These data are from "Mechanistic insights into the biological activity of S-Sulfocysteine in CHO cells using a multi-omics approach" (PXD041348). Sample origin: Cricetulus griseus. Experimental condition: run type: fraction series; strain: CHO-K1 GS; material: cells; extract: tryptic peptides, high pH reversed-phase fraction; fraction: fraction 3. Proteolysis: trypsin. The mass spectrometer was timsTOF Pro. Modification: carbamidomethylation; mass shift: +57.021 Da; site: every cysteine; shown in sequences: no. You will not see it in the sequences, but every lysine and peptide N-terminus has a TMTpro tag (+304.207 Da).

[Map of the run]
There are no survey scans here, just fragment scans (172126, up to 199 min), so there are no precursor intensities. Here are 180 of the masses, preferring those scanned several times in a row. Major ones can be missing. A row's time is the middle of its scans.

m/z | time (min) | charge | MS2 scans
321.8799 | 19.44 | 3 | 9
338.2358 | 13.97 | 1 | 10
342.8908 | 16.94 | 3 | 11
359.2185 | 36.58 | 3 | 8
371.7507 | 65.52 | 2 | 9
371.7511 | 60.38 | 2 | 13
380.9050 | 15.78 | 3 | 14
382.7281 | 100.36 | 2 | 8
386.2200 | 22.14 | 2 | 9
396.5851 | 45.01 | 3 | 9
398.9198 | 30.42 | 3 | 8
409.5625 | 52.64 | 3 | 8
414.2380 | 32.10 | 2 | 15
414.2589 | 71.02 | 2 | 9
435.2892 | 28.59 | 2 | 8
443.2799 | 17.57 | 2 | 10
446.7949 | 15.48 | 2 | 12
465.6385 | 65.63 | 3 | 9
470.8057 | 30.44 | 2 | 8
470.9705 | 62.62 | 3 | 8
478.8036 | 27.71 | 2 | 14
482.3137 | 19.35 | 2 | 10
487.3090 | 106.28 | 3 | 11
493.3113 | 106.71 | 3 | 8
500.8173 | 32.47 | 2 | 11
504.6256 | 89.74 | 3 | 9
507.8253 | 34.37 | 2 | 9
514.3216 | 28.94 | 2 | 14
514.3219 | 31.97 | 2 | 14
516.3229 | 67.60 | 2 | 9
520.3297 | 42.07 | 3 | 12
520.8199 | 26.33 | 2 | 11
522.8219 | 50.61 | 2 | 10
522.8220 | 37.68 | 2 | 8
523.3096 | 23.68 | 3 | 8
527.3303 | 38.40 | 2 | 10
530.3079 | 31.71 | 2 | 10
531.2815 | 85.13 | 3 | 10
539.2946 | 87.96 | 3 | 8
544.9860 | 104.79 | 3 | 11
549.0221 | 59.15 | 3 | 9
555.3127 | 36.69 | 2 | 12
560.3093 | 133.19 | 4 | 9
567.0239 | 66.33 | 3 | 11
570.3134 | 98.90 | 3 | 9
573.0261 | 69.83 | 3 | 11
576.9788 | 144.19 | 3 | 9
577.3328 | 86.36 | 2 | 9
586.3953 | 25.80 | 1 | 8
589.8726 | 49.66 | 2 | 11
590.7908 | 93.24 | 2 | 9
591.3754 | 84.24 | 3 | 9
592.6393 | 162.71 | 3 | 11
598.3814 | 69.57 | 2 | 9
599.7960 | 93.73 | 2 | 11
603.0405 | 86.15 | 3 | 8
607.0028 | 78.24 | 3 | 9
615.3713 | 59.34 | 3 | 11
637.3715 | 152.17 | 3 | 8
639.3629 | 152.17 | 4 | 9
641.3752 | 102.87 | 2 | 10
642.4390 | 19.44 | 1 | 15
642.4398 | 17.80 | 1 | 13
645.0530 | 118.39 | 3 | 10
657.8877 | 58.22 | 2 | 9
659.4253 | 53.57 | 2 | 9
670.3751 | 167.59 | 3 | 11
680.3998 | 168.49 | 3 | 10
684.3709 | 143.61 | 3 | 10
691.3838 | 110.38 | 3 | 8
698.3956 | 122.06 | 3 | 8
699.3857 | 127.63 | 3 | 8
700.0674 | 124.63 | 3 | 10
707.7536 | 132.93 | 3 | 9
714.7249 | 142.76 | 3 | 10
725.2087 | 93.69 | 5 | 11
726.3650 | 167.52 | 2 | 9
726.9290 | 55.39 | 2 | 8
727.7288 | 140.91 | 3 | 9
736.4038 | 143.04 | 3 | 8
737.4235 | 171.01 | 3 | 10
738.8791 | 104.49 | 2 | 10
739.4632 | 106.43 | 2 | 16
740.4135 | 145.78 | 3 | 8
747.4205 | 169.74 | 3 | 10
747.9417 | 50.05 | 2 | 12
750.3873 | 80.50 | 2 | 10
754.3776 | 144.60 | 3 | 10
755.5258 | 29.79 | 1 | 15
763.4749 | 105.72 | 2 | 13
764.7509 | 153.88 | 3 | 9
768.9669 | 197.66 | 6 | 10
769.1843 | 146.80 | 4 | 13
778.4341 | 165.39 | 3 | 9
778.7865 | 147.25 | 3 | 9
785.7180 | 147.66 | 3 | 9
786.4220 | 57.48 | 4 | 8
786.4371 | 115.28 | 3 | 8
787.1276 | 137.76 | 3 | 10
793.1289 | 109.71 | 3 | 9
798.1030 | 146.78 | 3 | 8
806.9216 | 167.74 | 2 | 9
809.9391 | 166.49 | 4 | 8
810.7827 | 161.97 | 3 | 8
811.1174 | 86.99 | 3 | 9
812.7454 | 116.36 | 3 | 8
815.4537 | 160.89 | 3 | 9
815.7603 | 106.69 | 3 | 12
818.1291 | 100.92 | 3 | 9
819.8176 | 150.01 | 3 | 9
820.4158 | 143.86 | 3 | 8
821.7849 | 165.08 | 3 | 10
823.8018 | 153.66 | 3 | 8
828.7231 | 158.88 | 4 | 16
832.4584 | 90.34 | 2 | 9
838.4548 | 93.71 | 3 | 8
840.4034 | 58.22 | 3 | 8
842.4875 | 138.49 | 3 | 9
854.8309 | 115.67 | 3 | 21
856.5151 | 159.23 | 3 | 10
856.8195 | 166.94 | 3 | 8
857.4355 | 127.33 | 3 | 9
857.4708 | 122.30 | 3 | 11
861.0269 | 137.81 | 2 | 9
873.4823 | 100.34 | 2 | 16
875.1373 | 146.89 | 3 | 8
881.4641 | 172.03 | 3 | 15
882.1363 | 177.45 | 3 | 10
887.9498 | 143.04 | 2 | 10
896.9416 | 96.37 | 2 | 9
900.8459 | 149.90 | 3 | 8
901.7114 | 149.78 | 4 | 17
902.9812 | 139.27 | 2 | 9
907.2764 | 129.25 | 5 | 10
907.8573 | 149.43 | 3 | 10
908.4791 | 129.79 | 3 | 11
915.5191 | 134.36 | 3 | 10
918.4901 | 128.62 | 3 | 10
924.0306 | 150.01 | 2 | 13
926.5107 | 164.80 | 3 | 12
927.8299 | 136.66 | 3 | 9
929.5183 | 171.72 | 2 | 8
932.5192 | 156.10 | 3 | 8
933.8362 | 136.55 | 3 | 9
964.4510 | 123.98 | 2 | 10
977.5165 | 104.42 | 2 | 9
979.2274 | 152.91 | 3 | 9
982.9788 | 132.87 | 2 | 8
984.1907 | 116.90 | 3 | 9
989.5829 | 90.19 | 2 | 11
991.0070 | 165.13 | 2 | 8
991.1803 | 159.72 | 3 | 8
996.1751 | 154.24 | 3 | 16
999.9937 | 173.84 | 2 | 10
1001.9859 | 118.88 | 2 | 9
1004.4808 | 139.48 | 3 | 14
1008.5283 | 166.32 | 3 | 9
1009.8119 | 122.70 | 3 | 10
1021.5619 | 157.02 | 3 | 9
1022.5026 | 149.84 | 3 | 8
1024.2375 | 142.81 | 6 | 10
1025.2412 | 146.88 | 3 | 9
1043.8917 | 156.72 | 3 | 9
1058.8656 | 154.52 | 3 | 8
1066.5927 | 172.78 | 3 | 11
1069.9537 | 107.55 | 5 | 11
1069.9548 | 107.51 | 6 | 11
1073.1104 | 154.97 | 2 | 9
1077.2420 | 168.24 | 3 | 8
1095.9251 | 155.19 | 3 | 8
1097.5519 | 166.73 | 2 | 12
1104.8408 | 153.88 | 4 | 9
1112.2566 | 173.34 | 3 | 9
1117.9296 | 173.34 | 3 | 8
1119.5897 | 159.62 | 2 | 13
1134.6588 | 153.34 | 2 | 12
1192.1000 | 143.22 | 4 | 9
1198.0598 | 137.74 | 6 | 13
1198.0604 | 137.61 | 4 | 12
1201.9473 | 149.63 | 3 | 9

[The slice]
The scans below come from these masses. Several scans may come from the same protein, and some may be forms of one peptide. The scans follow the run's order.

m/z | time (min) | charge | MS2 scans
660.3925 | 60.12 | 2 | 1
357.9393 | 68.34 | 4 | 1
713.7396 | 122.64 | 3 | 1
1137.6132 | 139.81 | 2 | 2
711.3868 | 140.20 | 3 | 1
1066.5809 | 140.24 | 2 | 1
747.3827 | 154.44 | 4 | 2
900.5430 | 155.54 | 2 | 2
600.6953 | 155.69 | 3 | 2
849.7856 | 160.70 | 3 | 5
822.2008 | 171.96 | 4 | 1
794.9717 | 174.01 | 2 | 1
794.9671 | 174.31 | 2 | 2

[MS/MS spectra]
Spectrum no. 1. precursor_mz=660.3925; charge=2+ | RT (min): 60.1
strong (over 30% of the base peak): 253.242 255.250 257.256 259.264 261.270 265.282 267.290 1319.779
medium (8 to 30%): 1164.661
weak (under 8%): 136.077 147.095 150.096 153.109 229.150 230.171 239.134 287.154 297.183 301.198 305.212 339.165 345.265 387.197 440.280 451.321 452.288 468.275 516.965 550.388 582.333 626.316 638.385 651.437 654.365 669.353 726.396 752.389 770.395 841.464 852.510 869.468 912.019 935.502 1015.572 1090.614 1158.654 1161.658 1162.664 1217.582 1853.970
Candidates, best first:
#1 YGGSTVK | low, 50%
#2 something else | low, 50%
From: Thioredoxin reductase 1, cytoplasmic (A0A8C2M8P0), if the peptide is right
Peaks accounted for:
| m/z | ion |
|---|---|
| 136.08 | imm(Y) |
| 305.21 | whole tag |
| 440.28 | a1+ |
| 451.32 | y1+ |
| 468.28 | b1+ |
| 550.39 | y2+ |
| 651.44 | y3+ |
| 669.35 | b4+ |
| 752.39 | b5-H2O+ |
| 770.40 | b5+ |
| 852.51 | y6+ |
| 869.47 | b6+ |
| 1319.78 | parent+ |

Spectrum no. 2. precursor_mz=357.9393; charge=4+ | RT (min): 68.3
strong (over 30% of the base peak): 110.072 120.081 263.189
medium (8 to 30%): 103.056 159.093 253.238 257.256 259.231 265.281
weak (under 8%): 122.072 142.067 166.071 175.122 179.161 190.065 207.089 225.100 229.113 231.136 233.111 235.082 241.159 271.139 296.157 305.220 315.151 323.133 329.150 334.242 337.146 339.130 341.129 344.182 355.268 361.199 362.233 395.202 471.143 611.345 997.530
Candidates, best first: no peptide assigned

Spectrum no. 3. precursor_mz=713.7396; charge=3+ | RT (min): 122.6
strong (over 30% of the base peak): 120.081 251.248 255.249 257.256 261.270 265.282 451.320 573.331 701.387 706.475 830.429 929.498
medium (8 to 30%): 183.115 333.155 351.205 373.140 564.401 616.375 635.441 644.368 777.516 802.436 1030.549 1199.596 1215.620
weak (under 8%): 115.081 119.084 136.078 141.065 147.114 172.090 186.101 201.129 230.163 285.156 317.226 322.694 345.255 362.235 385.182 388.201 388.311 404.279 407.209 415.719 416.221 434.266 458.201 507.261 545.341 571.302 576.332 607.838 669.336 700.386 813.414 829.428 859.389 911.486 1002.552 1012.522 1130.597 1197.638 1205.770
Candidates, best first:
#1 GPNAGEVTQGFAAALK | high, 99%
From: Thioredoxin reductase 1, cytoplasmic (A0A8C2M8P0)
Peaks accounted for:
| m/z | ion |
|---|---|
| 120.08 | imm(F) |
| 333.16 | internal QGF |
| 362.24 | b1+ |
| 451.32 | y1+ |
| 545.34 | a3+ |
| 564.40 | y2+ |
| 573.33 | b3+ |
| 616.38 | a4+ |
| 635.44 | y3+ |
| 644.37 | b4+ |
| 701.39 | b5+ |
| 706.48 | y4+ |
| 777.52 | y5+ |
| 802.44 | a6+ |
| 813.41 | b6-NH3+ |
| 830.43 | b6+ |
| 911.49 | b7-H2O+ |
| 929.50 | b7+ |
| 1002.55 | a8+ |
| 1012.52 | b8-H2O+ |
| 1030.55 | b8+ |
| 1215.62 | b10+ |

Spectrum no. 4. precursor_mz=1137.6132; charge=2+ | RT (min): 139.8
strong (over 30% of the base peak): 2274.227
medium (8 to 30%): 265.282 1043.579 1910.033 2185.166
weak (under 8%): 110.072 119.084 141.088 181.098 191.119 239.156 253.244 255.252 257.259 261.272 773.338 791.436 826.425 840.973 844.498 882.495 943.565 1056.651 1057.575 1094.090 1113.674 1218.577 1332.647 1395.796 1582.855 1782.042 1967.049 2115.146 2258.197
Candidates, best first:
#1 VVGFHVLGPNAGEVTQGFAA | high, 99%
From: Thioredoxin reductase 1, cytoplasmic (A0A8C2M8P0)
Peaks accounted for:
| m/z | ion |
|---|---|
| 110.07 | imm(H) |
| 791.44 | b13++ |
| 840.97 | b14++ |
| 844.50 | b5+ |
| 882.50 | b15-H2O++ |
| 943.57 | b6+ |
| 1056.65 | b7+ |
| 1057.58 | b18++ |
| 1113.67 | b8+ |
| 1218.58 | y13+ |
| 1395.80 | b11+ |
| 1910.03 | b16+ |
| 1967.05 | b17+ |
| 2185.17 | b19+ |
| 2274.23 | parent+ |

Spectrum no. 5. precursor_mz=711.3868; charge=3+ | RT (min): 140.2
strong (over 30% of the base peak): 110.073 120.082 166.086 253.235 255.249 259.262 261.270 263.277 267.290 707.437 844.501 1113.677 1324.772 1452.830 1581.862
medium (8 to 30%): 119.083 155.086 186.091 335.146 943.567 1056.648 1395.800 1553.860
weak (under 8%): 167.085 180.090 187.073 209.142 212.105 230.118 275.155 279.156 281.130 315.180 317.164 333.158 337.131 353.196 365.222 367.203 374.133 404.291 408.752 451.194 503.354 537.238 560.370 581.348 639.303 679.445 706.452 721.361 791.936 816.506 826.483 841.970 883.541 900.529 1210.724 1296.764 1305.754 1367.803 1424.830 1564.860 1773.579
Relative to scan 4, this peptide measures about 142.07 Da lighter. Shared peaks include scan 4's b5+, b6+, b7+, b8+ and b11+.
Candidates, best first:
#1 VVGFHVLGPNAGEVTQGF | high, 99%
From: Thioredoxin reductase 1, cytoplasmic (A0A8C2M8P0)
Peaks accounted for:
| m/z | ion |
|---|---|
| 110.07 | imm(H) |
| 120.08 | imm(F) |
| 166.09 | y1+ |
| 187.07 | internal GE |
| 333.16 | y3-H2O+ |
| 503.35 | b2+ |
| 560.37 | b3+ |
| 679.45 | a4+ |
| 707.44 | b4+ |
| 816.51 | a5+ |
| 826.48 | b5-H2O+ |
| 844.50 | b5+ |
| 943.57 | b6+ |
| 1056.65 | b7+ |
| 1113.68 | b8+ |
| 1210.72 | b9+ |
| 1296.76 | a10+ |
| 1324.77 | b10+ |
| 1367.80 | a11+ |
| 1395.80 | b11+ |
| 1424.83 | a12+ |
| 1452.83 | b12+ |
| 1564.86 | b13-NH3+ |
| 1581.86 | b13+ |

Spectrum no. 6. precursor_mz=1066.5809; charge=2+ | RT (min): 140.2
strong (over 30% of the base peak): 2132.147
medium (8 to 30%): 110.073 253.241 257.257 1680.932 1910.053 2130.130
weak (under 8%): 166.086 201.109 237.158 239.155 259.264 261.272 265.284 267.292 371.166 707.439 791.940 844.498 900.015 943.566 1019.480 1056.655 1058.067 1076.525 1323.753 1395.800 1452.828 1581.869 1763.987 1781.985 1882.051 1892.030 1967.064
Same neutral mass as scan 5, in a different charge state and at about the same time. Recurring here: scan 5's b4+, b5+, b6+, b7+, b11+, b12+, b13+ and y1+.
Candidates, best first:
#1 VVGFHVLGPNAGEVTQGF | high, 99%
From: Thioredoxin reductase 1, cytoplasmic (A0A8C2M8P0)
Peaks accounted for:
| m/z | ion |
|---|---|
| 110.07 | imm(H) |
| 166.09 | y1+ |
| 707.44 | b4+ |
| 844.50 | b5+ |
| 943.57 | b6+ |
| 1019.48 | y10+ |
| 1056.66 | b7+ |
| 1058.07 | parent-NH3++ |
| 1395.80 | b11+ |
| 1452.83 | b12+ |
| 1581.87 | b13+ |
| 1680.93 | b14+ |
| 1763.99 | b15-H2O+ |
| 1781.99 | b15+ |
| 1882.05 | a16+ |
| 1892.03 | b16-H2O+ |
| 1910.05 | b16+ |
| 1967.06 | b17+ |
| 2132.15 | parent+ |

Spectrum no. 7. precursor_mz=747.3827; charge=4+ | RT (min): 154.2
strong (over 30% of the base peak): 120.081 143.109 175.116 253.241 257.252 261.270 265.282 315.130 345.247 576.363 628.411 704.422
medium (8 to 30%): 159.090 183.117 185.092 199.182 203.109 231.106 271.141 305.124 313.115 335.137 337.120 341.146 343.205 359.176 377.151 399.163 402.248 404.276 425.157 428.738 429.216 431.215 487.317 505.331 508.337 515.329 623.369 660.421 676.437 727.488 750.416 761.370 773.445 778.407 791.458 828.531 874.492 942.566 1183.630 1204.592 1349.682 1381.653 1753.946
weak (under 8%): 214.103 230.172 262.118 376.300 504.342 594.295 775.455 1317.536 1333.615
Candidates, best first:
#1 VTAQSTNSEETMQGEFNTVLLAVGR | high, 99%
From: Thioredoxin reductase 1, cytoplasmic (A0A8C2M8P0)
Peaks accounted for:
| m/z | ion |
|---|---|
| 120.08 | imm(F) |
| 175.12 | y1+ |
| 315.13 | internal QGE |
| 402.25 | y4+ |
| 404.28 | b1+ |
| 487.32 | b2-H2O+ |
| 505.33 | b2+ |
| 515.33 | y5+ |
| 576.36 | b3+ |
| 628.41 | y6+ |
| 704.42 | b4+ |
| 727.49 | y7+ |
| 773.45 | b5-H2O+ |
| 791.46 | b5+ |
| 828.53 | y8+ |
| 874.49 | b6-H2O+ |
| 942.57 | y9+ |
| 1204.59 | b9-H2O+ |

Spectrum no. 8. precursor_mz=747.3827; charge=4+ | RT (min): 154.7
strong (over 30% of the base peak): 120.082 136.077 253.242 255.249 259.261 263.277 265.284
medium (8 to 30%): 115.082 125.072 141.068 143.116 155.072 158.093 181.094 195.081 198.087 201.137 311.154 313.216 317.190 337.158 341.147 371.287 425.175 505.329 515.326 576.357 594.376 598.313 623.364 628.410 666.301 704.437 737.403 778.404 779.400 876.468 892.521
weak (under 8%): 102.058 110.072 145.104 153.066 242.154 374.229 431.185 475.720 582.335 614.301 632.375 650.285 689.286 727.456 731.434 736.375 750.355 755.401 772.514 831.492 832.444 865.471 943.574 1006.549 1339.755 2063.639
Same precursor as scan 7. The peaks in common include scan 7's b2+, b3+, b4+, y5+ and y6+.
Candidates, best first:
#1 VTAQSTNSEETMQGEFNTVLLAVGR | fairly high, 90%
From: Thioredoxin reductase 1, cytoplasmic (A0A8C2M8P0)
Peaks accounted for:
| m/z | ion |
|---|---|
| 120.08 | imm(F) |
| 158.09 | y1-NH3+ |
| 505.33 | b2+ |
| 515.33 | y5+ |
| 576.36 | b3+ |
| 628.41 | y6+ |
| 704.44 | b4+ |
| 892.52 | b6+ |
| 1006.55 | b7+ |

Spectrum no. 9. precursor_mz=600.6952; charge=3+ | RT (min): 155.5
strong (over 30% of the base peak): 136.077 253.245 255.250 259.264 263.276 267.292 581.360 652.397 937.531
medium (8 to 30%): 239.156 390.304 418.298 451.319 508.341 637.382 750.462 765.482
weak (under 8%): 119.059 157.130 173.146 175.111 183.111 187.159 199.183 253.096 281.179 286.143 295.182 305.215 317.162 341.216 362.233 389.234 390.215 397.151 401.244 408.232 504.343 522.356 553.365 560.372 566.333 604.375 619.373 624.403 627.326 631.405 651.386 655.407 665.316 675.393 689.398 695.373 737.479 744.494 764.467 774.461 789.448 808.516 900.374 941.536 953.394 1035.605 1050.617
Candidates, best first:
#1 IYAIGDILEGK | high, 99%
From: Thioredoxin reductase 1, cytoplasmic (A0A8C2M8P0)
Peaks accounted for:
| m/z | ion |
|---|---|
| 136.08 | imm(Y) |
| 305.22 | whole tag |
| 390.30 | a1+ |
| 418.30 | b1+ |
| 451.32 | y1+ |
| 508.34 | y2+ |
| 553.37 | a2+ |
| 566.33 | y8-NH3++ |
| 581.36 | b2+ |
| 619.37 | y3-H2O+ |
| 624.40 | a3+ |
| 637.38 | y3+ |
| 652.40 | b3+ |
| 750.46 | y4+ |
| 765.48 | b4+ |
| 937.53 | b6+ |
| 1035.61 | y7+ |
| 1050.62 | b7+ |

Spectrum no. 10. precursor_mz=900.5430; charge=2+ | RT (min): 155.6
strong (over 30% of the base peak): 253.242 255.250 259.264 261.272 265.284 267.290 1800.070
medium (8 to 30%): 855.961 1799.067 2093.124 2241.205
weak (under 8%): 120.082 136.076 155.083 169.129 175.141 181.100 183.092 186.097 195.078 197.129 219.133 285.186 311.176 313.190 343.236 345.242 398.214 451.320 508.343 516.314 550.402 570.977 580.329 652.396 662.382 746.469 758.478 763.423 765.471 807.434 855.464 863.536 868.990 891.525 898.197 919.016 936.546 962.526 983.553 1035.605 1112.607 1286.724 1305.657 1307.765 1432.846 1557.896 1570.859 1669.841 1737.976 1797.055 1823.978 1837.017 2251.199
Same neutral mass and time as scan 9, whose b3+, b4+, y2+ and y7+ are here too. So this is probably the same peptide, although on its own this scan gives no match.
Candidates, best first: unknown

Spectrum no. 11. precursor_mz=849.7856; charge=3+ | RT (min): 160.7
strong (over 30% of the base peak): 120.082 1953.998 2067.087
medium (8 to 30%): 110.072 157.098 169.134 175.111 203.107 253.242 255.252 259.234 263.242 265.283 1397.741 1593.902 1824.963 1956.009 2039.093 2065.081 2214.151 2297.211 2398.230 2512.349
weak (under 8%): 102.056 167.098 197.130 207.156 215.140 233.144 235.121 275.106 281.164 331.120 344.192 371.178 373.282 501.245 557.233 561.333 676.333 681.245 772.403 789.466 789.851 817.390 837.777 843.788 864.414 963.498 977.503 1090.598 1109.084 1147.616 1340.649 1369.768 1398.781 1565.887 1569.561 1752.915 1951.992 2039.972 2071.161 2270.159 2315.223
Candidates, best first:
#1 QQLDSTIGIHPVCAEIFTTL | fairly high, 95%
From: Thioredoxin reductase 1, cytoplasmic (A0A8C2M8P0)
Peaks accounted for:
| m/z | ion |
|---|---|
| 102.06 | imm(E) |
| 110.07 | imm(H) |
| 120.08 | imm(F) |
| 169.13 | internal PV-CO |
| 197.13 | internal PV |
| 215.14 | y2-H2O+ |
| 235.12 | internal HP |
| 561.33 | b2+ |
| 772.40 | b4-NH3+ |
| 843.79 | parent-H2O+++ |
| 977.50 | b6+ |
| 1090.60 | b7+ |
| 1147.62 | b8+ |
| 1565.89 | a12+ |
| 1593.90 | b12+ |
| 1824.96 | b14+ |
| 1954.00 | b15+ |
| 2039.09 | a16+ |
| 2067.09 | b16+ |
| 2214.15 | b17+ |
| 2297.21 | b18-H2O+ |
| 2315.22 | b18+ |
| 2398.23 | b19-H2O+ |

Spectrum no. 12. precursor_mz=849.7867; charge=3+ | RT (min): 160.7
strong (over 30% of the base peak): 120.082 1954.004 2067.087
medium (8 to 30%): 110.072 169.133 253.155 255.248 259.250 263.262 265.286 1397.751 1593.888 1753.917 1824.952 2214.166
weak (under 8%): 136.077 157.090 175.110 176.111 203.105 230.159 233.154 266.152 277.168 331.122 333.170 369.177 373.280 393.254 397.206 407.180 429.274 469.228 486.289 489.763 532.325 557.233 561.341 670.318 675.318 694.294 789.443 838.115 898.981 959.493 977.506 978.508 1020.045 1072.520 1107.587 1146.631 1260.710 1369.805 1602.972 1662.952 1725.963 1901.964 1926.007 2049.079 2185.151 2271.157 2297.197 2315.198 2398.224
The same precursor as scan 11 and at about the same time. The peaks in common include scan 11's b2+, b6+, b12+, b14+, b15+, b16+, b17+ and b18+.
Candidates, best first:
#1 QQLDSTIGIHPVCAEIFTTL | high, 99%
From: Thioredoxin reductase 1, cytoplasmic (A0A8C2M8P0)
Peaks accounted for:
| m/z | ion |
|---|---|
| 110.07 | imm(H) |
| 120.08 | imm(F) |
| 233.15 | y2+ |
| 561.34 | b2+ |
| 670.32 | internal PVCAEI |
| 789.44 | b4+ |
| 959.49 | b6-H2O+ |
| 977.51 | b6+ |
| 1107.59 | b17++ |
| 1260.71 | b9+ |
| 1397.75 | b10+ |
| 1593.89 | b12+ |
| 1753.92 | b13+ |
| 1824.95 | b14+ |
| 1926.01 | a15+ |
| 1954.00 | b15+ |
| 2049.08 | b16-H2O+ |
| 2067.09 | b16+ |
| 2214.17 | b17+ |
| 2297.20 | b18-H2O+ |
| 2315.20 | b18+ |
| 2398.22 | b19-H2O+ |

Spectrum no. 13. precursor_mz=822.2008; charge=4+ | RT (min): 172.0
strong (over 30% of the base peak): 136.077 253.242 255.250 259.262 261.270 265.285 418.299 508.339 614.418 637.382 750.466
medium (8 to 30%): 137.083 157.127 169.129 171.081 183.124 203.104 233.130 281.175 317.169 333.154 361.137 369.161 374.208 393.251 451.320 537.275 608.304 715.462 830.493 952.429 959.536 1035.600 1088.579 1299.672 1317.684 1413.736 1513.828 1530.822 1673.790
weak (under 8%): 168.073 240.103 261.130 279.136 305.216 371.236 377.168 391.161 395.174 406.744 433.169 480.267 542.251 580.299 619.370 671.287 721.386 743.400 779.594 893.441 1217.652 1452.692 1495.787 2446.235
Compared with scan 9, this peptide measures about 1485.71 Da heavier. Shared peaks include that scan's b1+, y1+, y2+, y3+, y4+ and y7+.
Candidates, best first:
#1 IPVTDEEQTNVPYIYAIGDILEGK | high, 99%
From: Thioredoxin reductase 1, cytoplasmic (A0A8C2M8P0)
Peaks accounted for:
| m/z | ion |
|---|---|
| 136.08 | imm(Y) |
| 305.22 | whole tag |
| 374.21 | internal PYI |
| 418.30 | b1+ |
| 451.32 | y1+ |
| 508.34 | y2+ |
| 608.30 | internal PYIYA |
| 614.42 | b3+ |
| 619.37 | y3-H2O+ |
| 637.38 | y3+ |
| 671.29 | internal PVTDEE |
| 715.46 | b4+ |
| 721.39 | internal PYIYAI |
| 750.47 | y4+ |
| 830.49 | b5+ |
| 959.54 | b6+ |
| 1035.60 | y7+ |
| 1088.58 | b7+ |
| 1299.67 | b9-H2O+ |
| 1317.68 | b9+ |

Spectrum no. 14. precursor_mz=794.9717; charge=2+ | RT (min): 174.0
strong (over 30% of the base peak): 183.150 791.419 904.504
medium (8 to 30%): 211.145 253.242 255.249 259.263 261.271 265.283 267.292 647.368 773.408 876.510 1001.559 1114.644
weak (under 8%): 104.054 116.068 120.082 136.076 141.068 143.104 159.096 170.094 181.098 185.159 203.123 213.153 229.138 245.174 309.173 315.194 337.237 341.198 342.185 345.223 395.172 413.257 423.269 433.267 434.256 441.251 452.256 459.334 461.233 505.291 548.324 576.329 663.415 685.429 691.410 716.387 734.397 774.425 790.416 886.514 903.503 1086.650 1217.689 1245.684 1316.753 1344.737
Candidates, best first:
#1 EAAASGLPLMVII | high, 99%
From: Thioredoxin domain-containing protein 12 (Txndc12, A0A8C2QLA1)
Peaks accounted for:
| m/z | ion |
|---|---|
| 104.05 | imm(M) |
| 183.15 | internal LP-CO |
| 211.15 | internal LP |
| 342.19 | internal PLM |
| 434.26 | b1+ |
| 441.25 | internal PLMV |
| 505.29 | b2+ |
| 576.33 | b3+ |
| 647.37 | b4+ |
| 685.43 | y6+ |
| 716.39 | b5-H2O+ |
| 734.40 | b5+ |
| 773.41 | b6-H2O+ |
| 791.42 | b6+ |
| 876.51 | a7+ |
| 904.50 | b7+ |
| 1001.56 | b8+ |
| 1086.65 | a9+ |
| 1114.64 | b9+ |
| 1217.69 | a10+ |
| 1245.68 | b10+ |
| 1316.75 | a11+ |
| 1344.74 | b11+ |

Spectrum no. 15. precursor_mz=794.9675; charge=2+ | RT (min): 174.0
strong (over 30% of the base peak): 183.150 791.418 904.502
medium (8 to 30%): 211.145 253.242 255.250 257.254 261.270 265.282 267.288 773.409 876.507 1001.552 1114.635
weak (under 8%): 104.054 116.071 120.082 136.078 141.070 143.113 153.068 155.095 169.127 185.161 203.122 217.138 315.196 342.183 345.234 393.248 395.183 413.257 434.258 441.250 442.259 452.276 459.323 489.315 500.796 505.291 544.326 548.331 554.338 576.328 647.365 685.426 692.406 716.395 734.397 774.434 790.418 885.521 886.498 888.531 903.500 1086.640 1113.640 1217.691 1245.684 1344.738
Same precursor as scan 14 and at about the same time. Shared peaks include that scan's b5+, b6+, b7+, b8+, b9+, b10+, b11+ and y6+.
Candidates, best first:
#1 EAAASGLPLMVII | high, 99%
From: Thioredoxin domain-containing protein 12 (Txndc12, A0A8C2QLA1)
Peaks accounted for:
| m/z | ion |
|---|---|
| 104.05 | imm(M) |
| 183.15 | internal LP-CO |
| 211.15 | internal LP |
| 342.18 | internal PLM |
| 434.26 | b1+ |
| 441.25 | internal PLMV |
| 505.29 | b2+ |
| 548.33 | a3+ |
| 554.34 | internal PLMVI |
| 576.33 | b3+ |
| 647.37 | b4+ |
| 685.43 | y6+ |
| 734.40 | b5+ |
| 773.41 | b6-H2O+ |
| 791.42 | b6+ |
| 876.51 | a7+ |
| 886.50 | b7-H2O+ |
| 904.50 | b7+ |
| 1001.55 | b8+ |
| 1086.64 | a9+ |
| 1114.64 | b9+ |
| 1245.68 | b10+ |
| 1344.74 | b11+ |

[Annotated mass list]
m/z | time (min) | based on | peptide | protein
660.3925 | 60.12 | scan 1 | YGGSTVK (only a guess) | Thioredoxin reductase 1, cytoplasmic (A0A8C2M8P0), if the peptide is right
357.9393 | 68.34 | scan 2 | unknown | -
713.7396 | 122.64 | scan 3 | GPNAGEVTQGFAAALK | Thioredoxin reductase 1, cytoplasmic (A0A8C2M8P0)
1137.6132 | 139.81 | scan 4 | VVGFHVLGPNAGEVTQGFAA | Thioredoxin reductase 1, cytoplasmic (A0A8C2M8P0)
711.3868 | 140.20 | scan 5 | VVGFHVLGPNAGEVTQGF | Thioredoxin reductase 1, cytoplasmic (A0A8C2M8P0)
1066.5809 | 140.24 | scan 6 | VVGFHVLGPNAGEVTQGF | Thioredoxin reductase 1, cytoplasmic (A0A8C2M8P0)
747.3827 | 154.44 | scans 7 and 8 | VTAQSTNSEETMQGEFNTVLLAVGR | Thioredoxin reductase 1, cytoplasmic (A0A8C2M8P0)
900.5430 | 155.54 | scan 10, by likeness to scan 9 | IYAIGDILEGK | Thioredoxin reductase 1, cytoplasmic (A0A8C2M8P0)
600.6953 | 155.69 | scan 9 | IYAIGDILEGK | Thioredoxin reductase 1, cytoplasmic (A0A8C2M8P0)
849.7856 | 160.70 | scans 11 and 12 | QQLDSTIGIHPVCAEIFTTL | Thioredoxin reductase 1, cytoplasmic (A0A8C2M8P0)
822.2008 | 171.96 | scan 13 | IPVTDEEQTNVPYIYAIGDILEGK | Thioredoxin reductase 1, cytoplasmic (A0A8C2M8P0)
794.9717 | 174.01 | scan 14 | EAAASGLPLMVII | Txndc12
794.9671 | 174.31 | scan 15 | EAAASGLPLMVII | Txndc12

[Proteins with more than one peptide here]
- Scans 3, 4, 5, 6, 7, 8, 9, 11, 12 and 13: 7 peptides of Thioredoxin reductase 1, cytoplasmic (A0A8C2M8P0). These scans cover residues 407-431, 454-477, 573-595 and 601-620 of its 635 residues. Scan 1 may belong here too.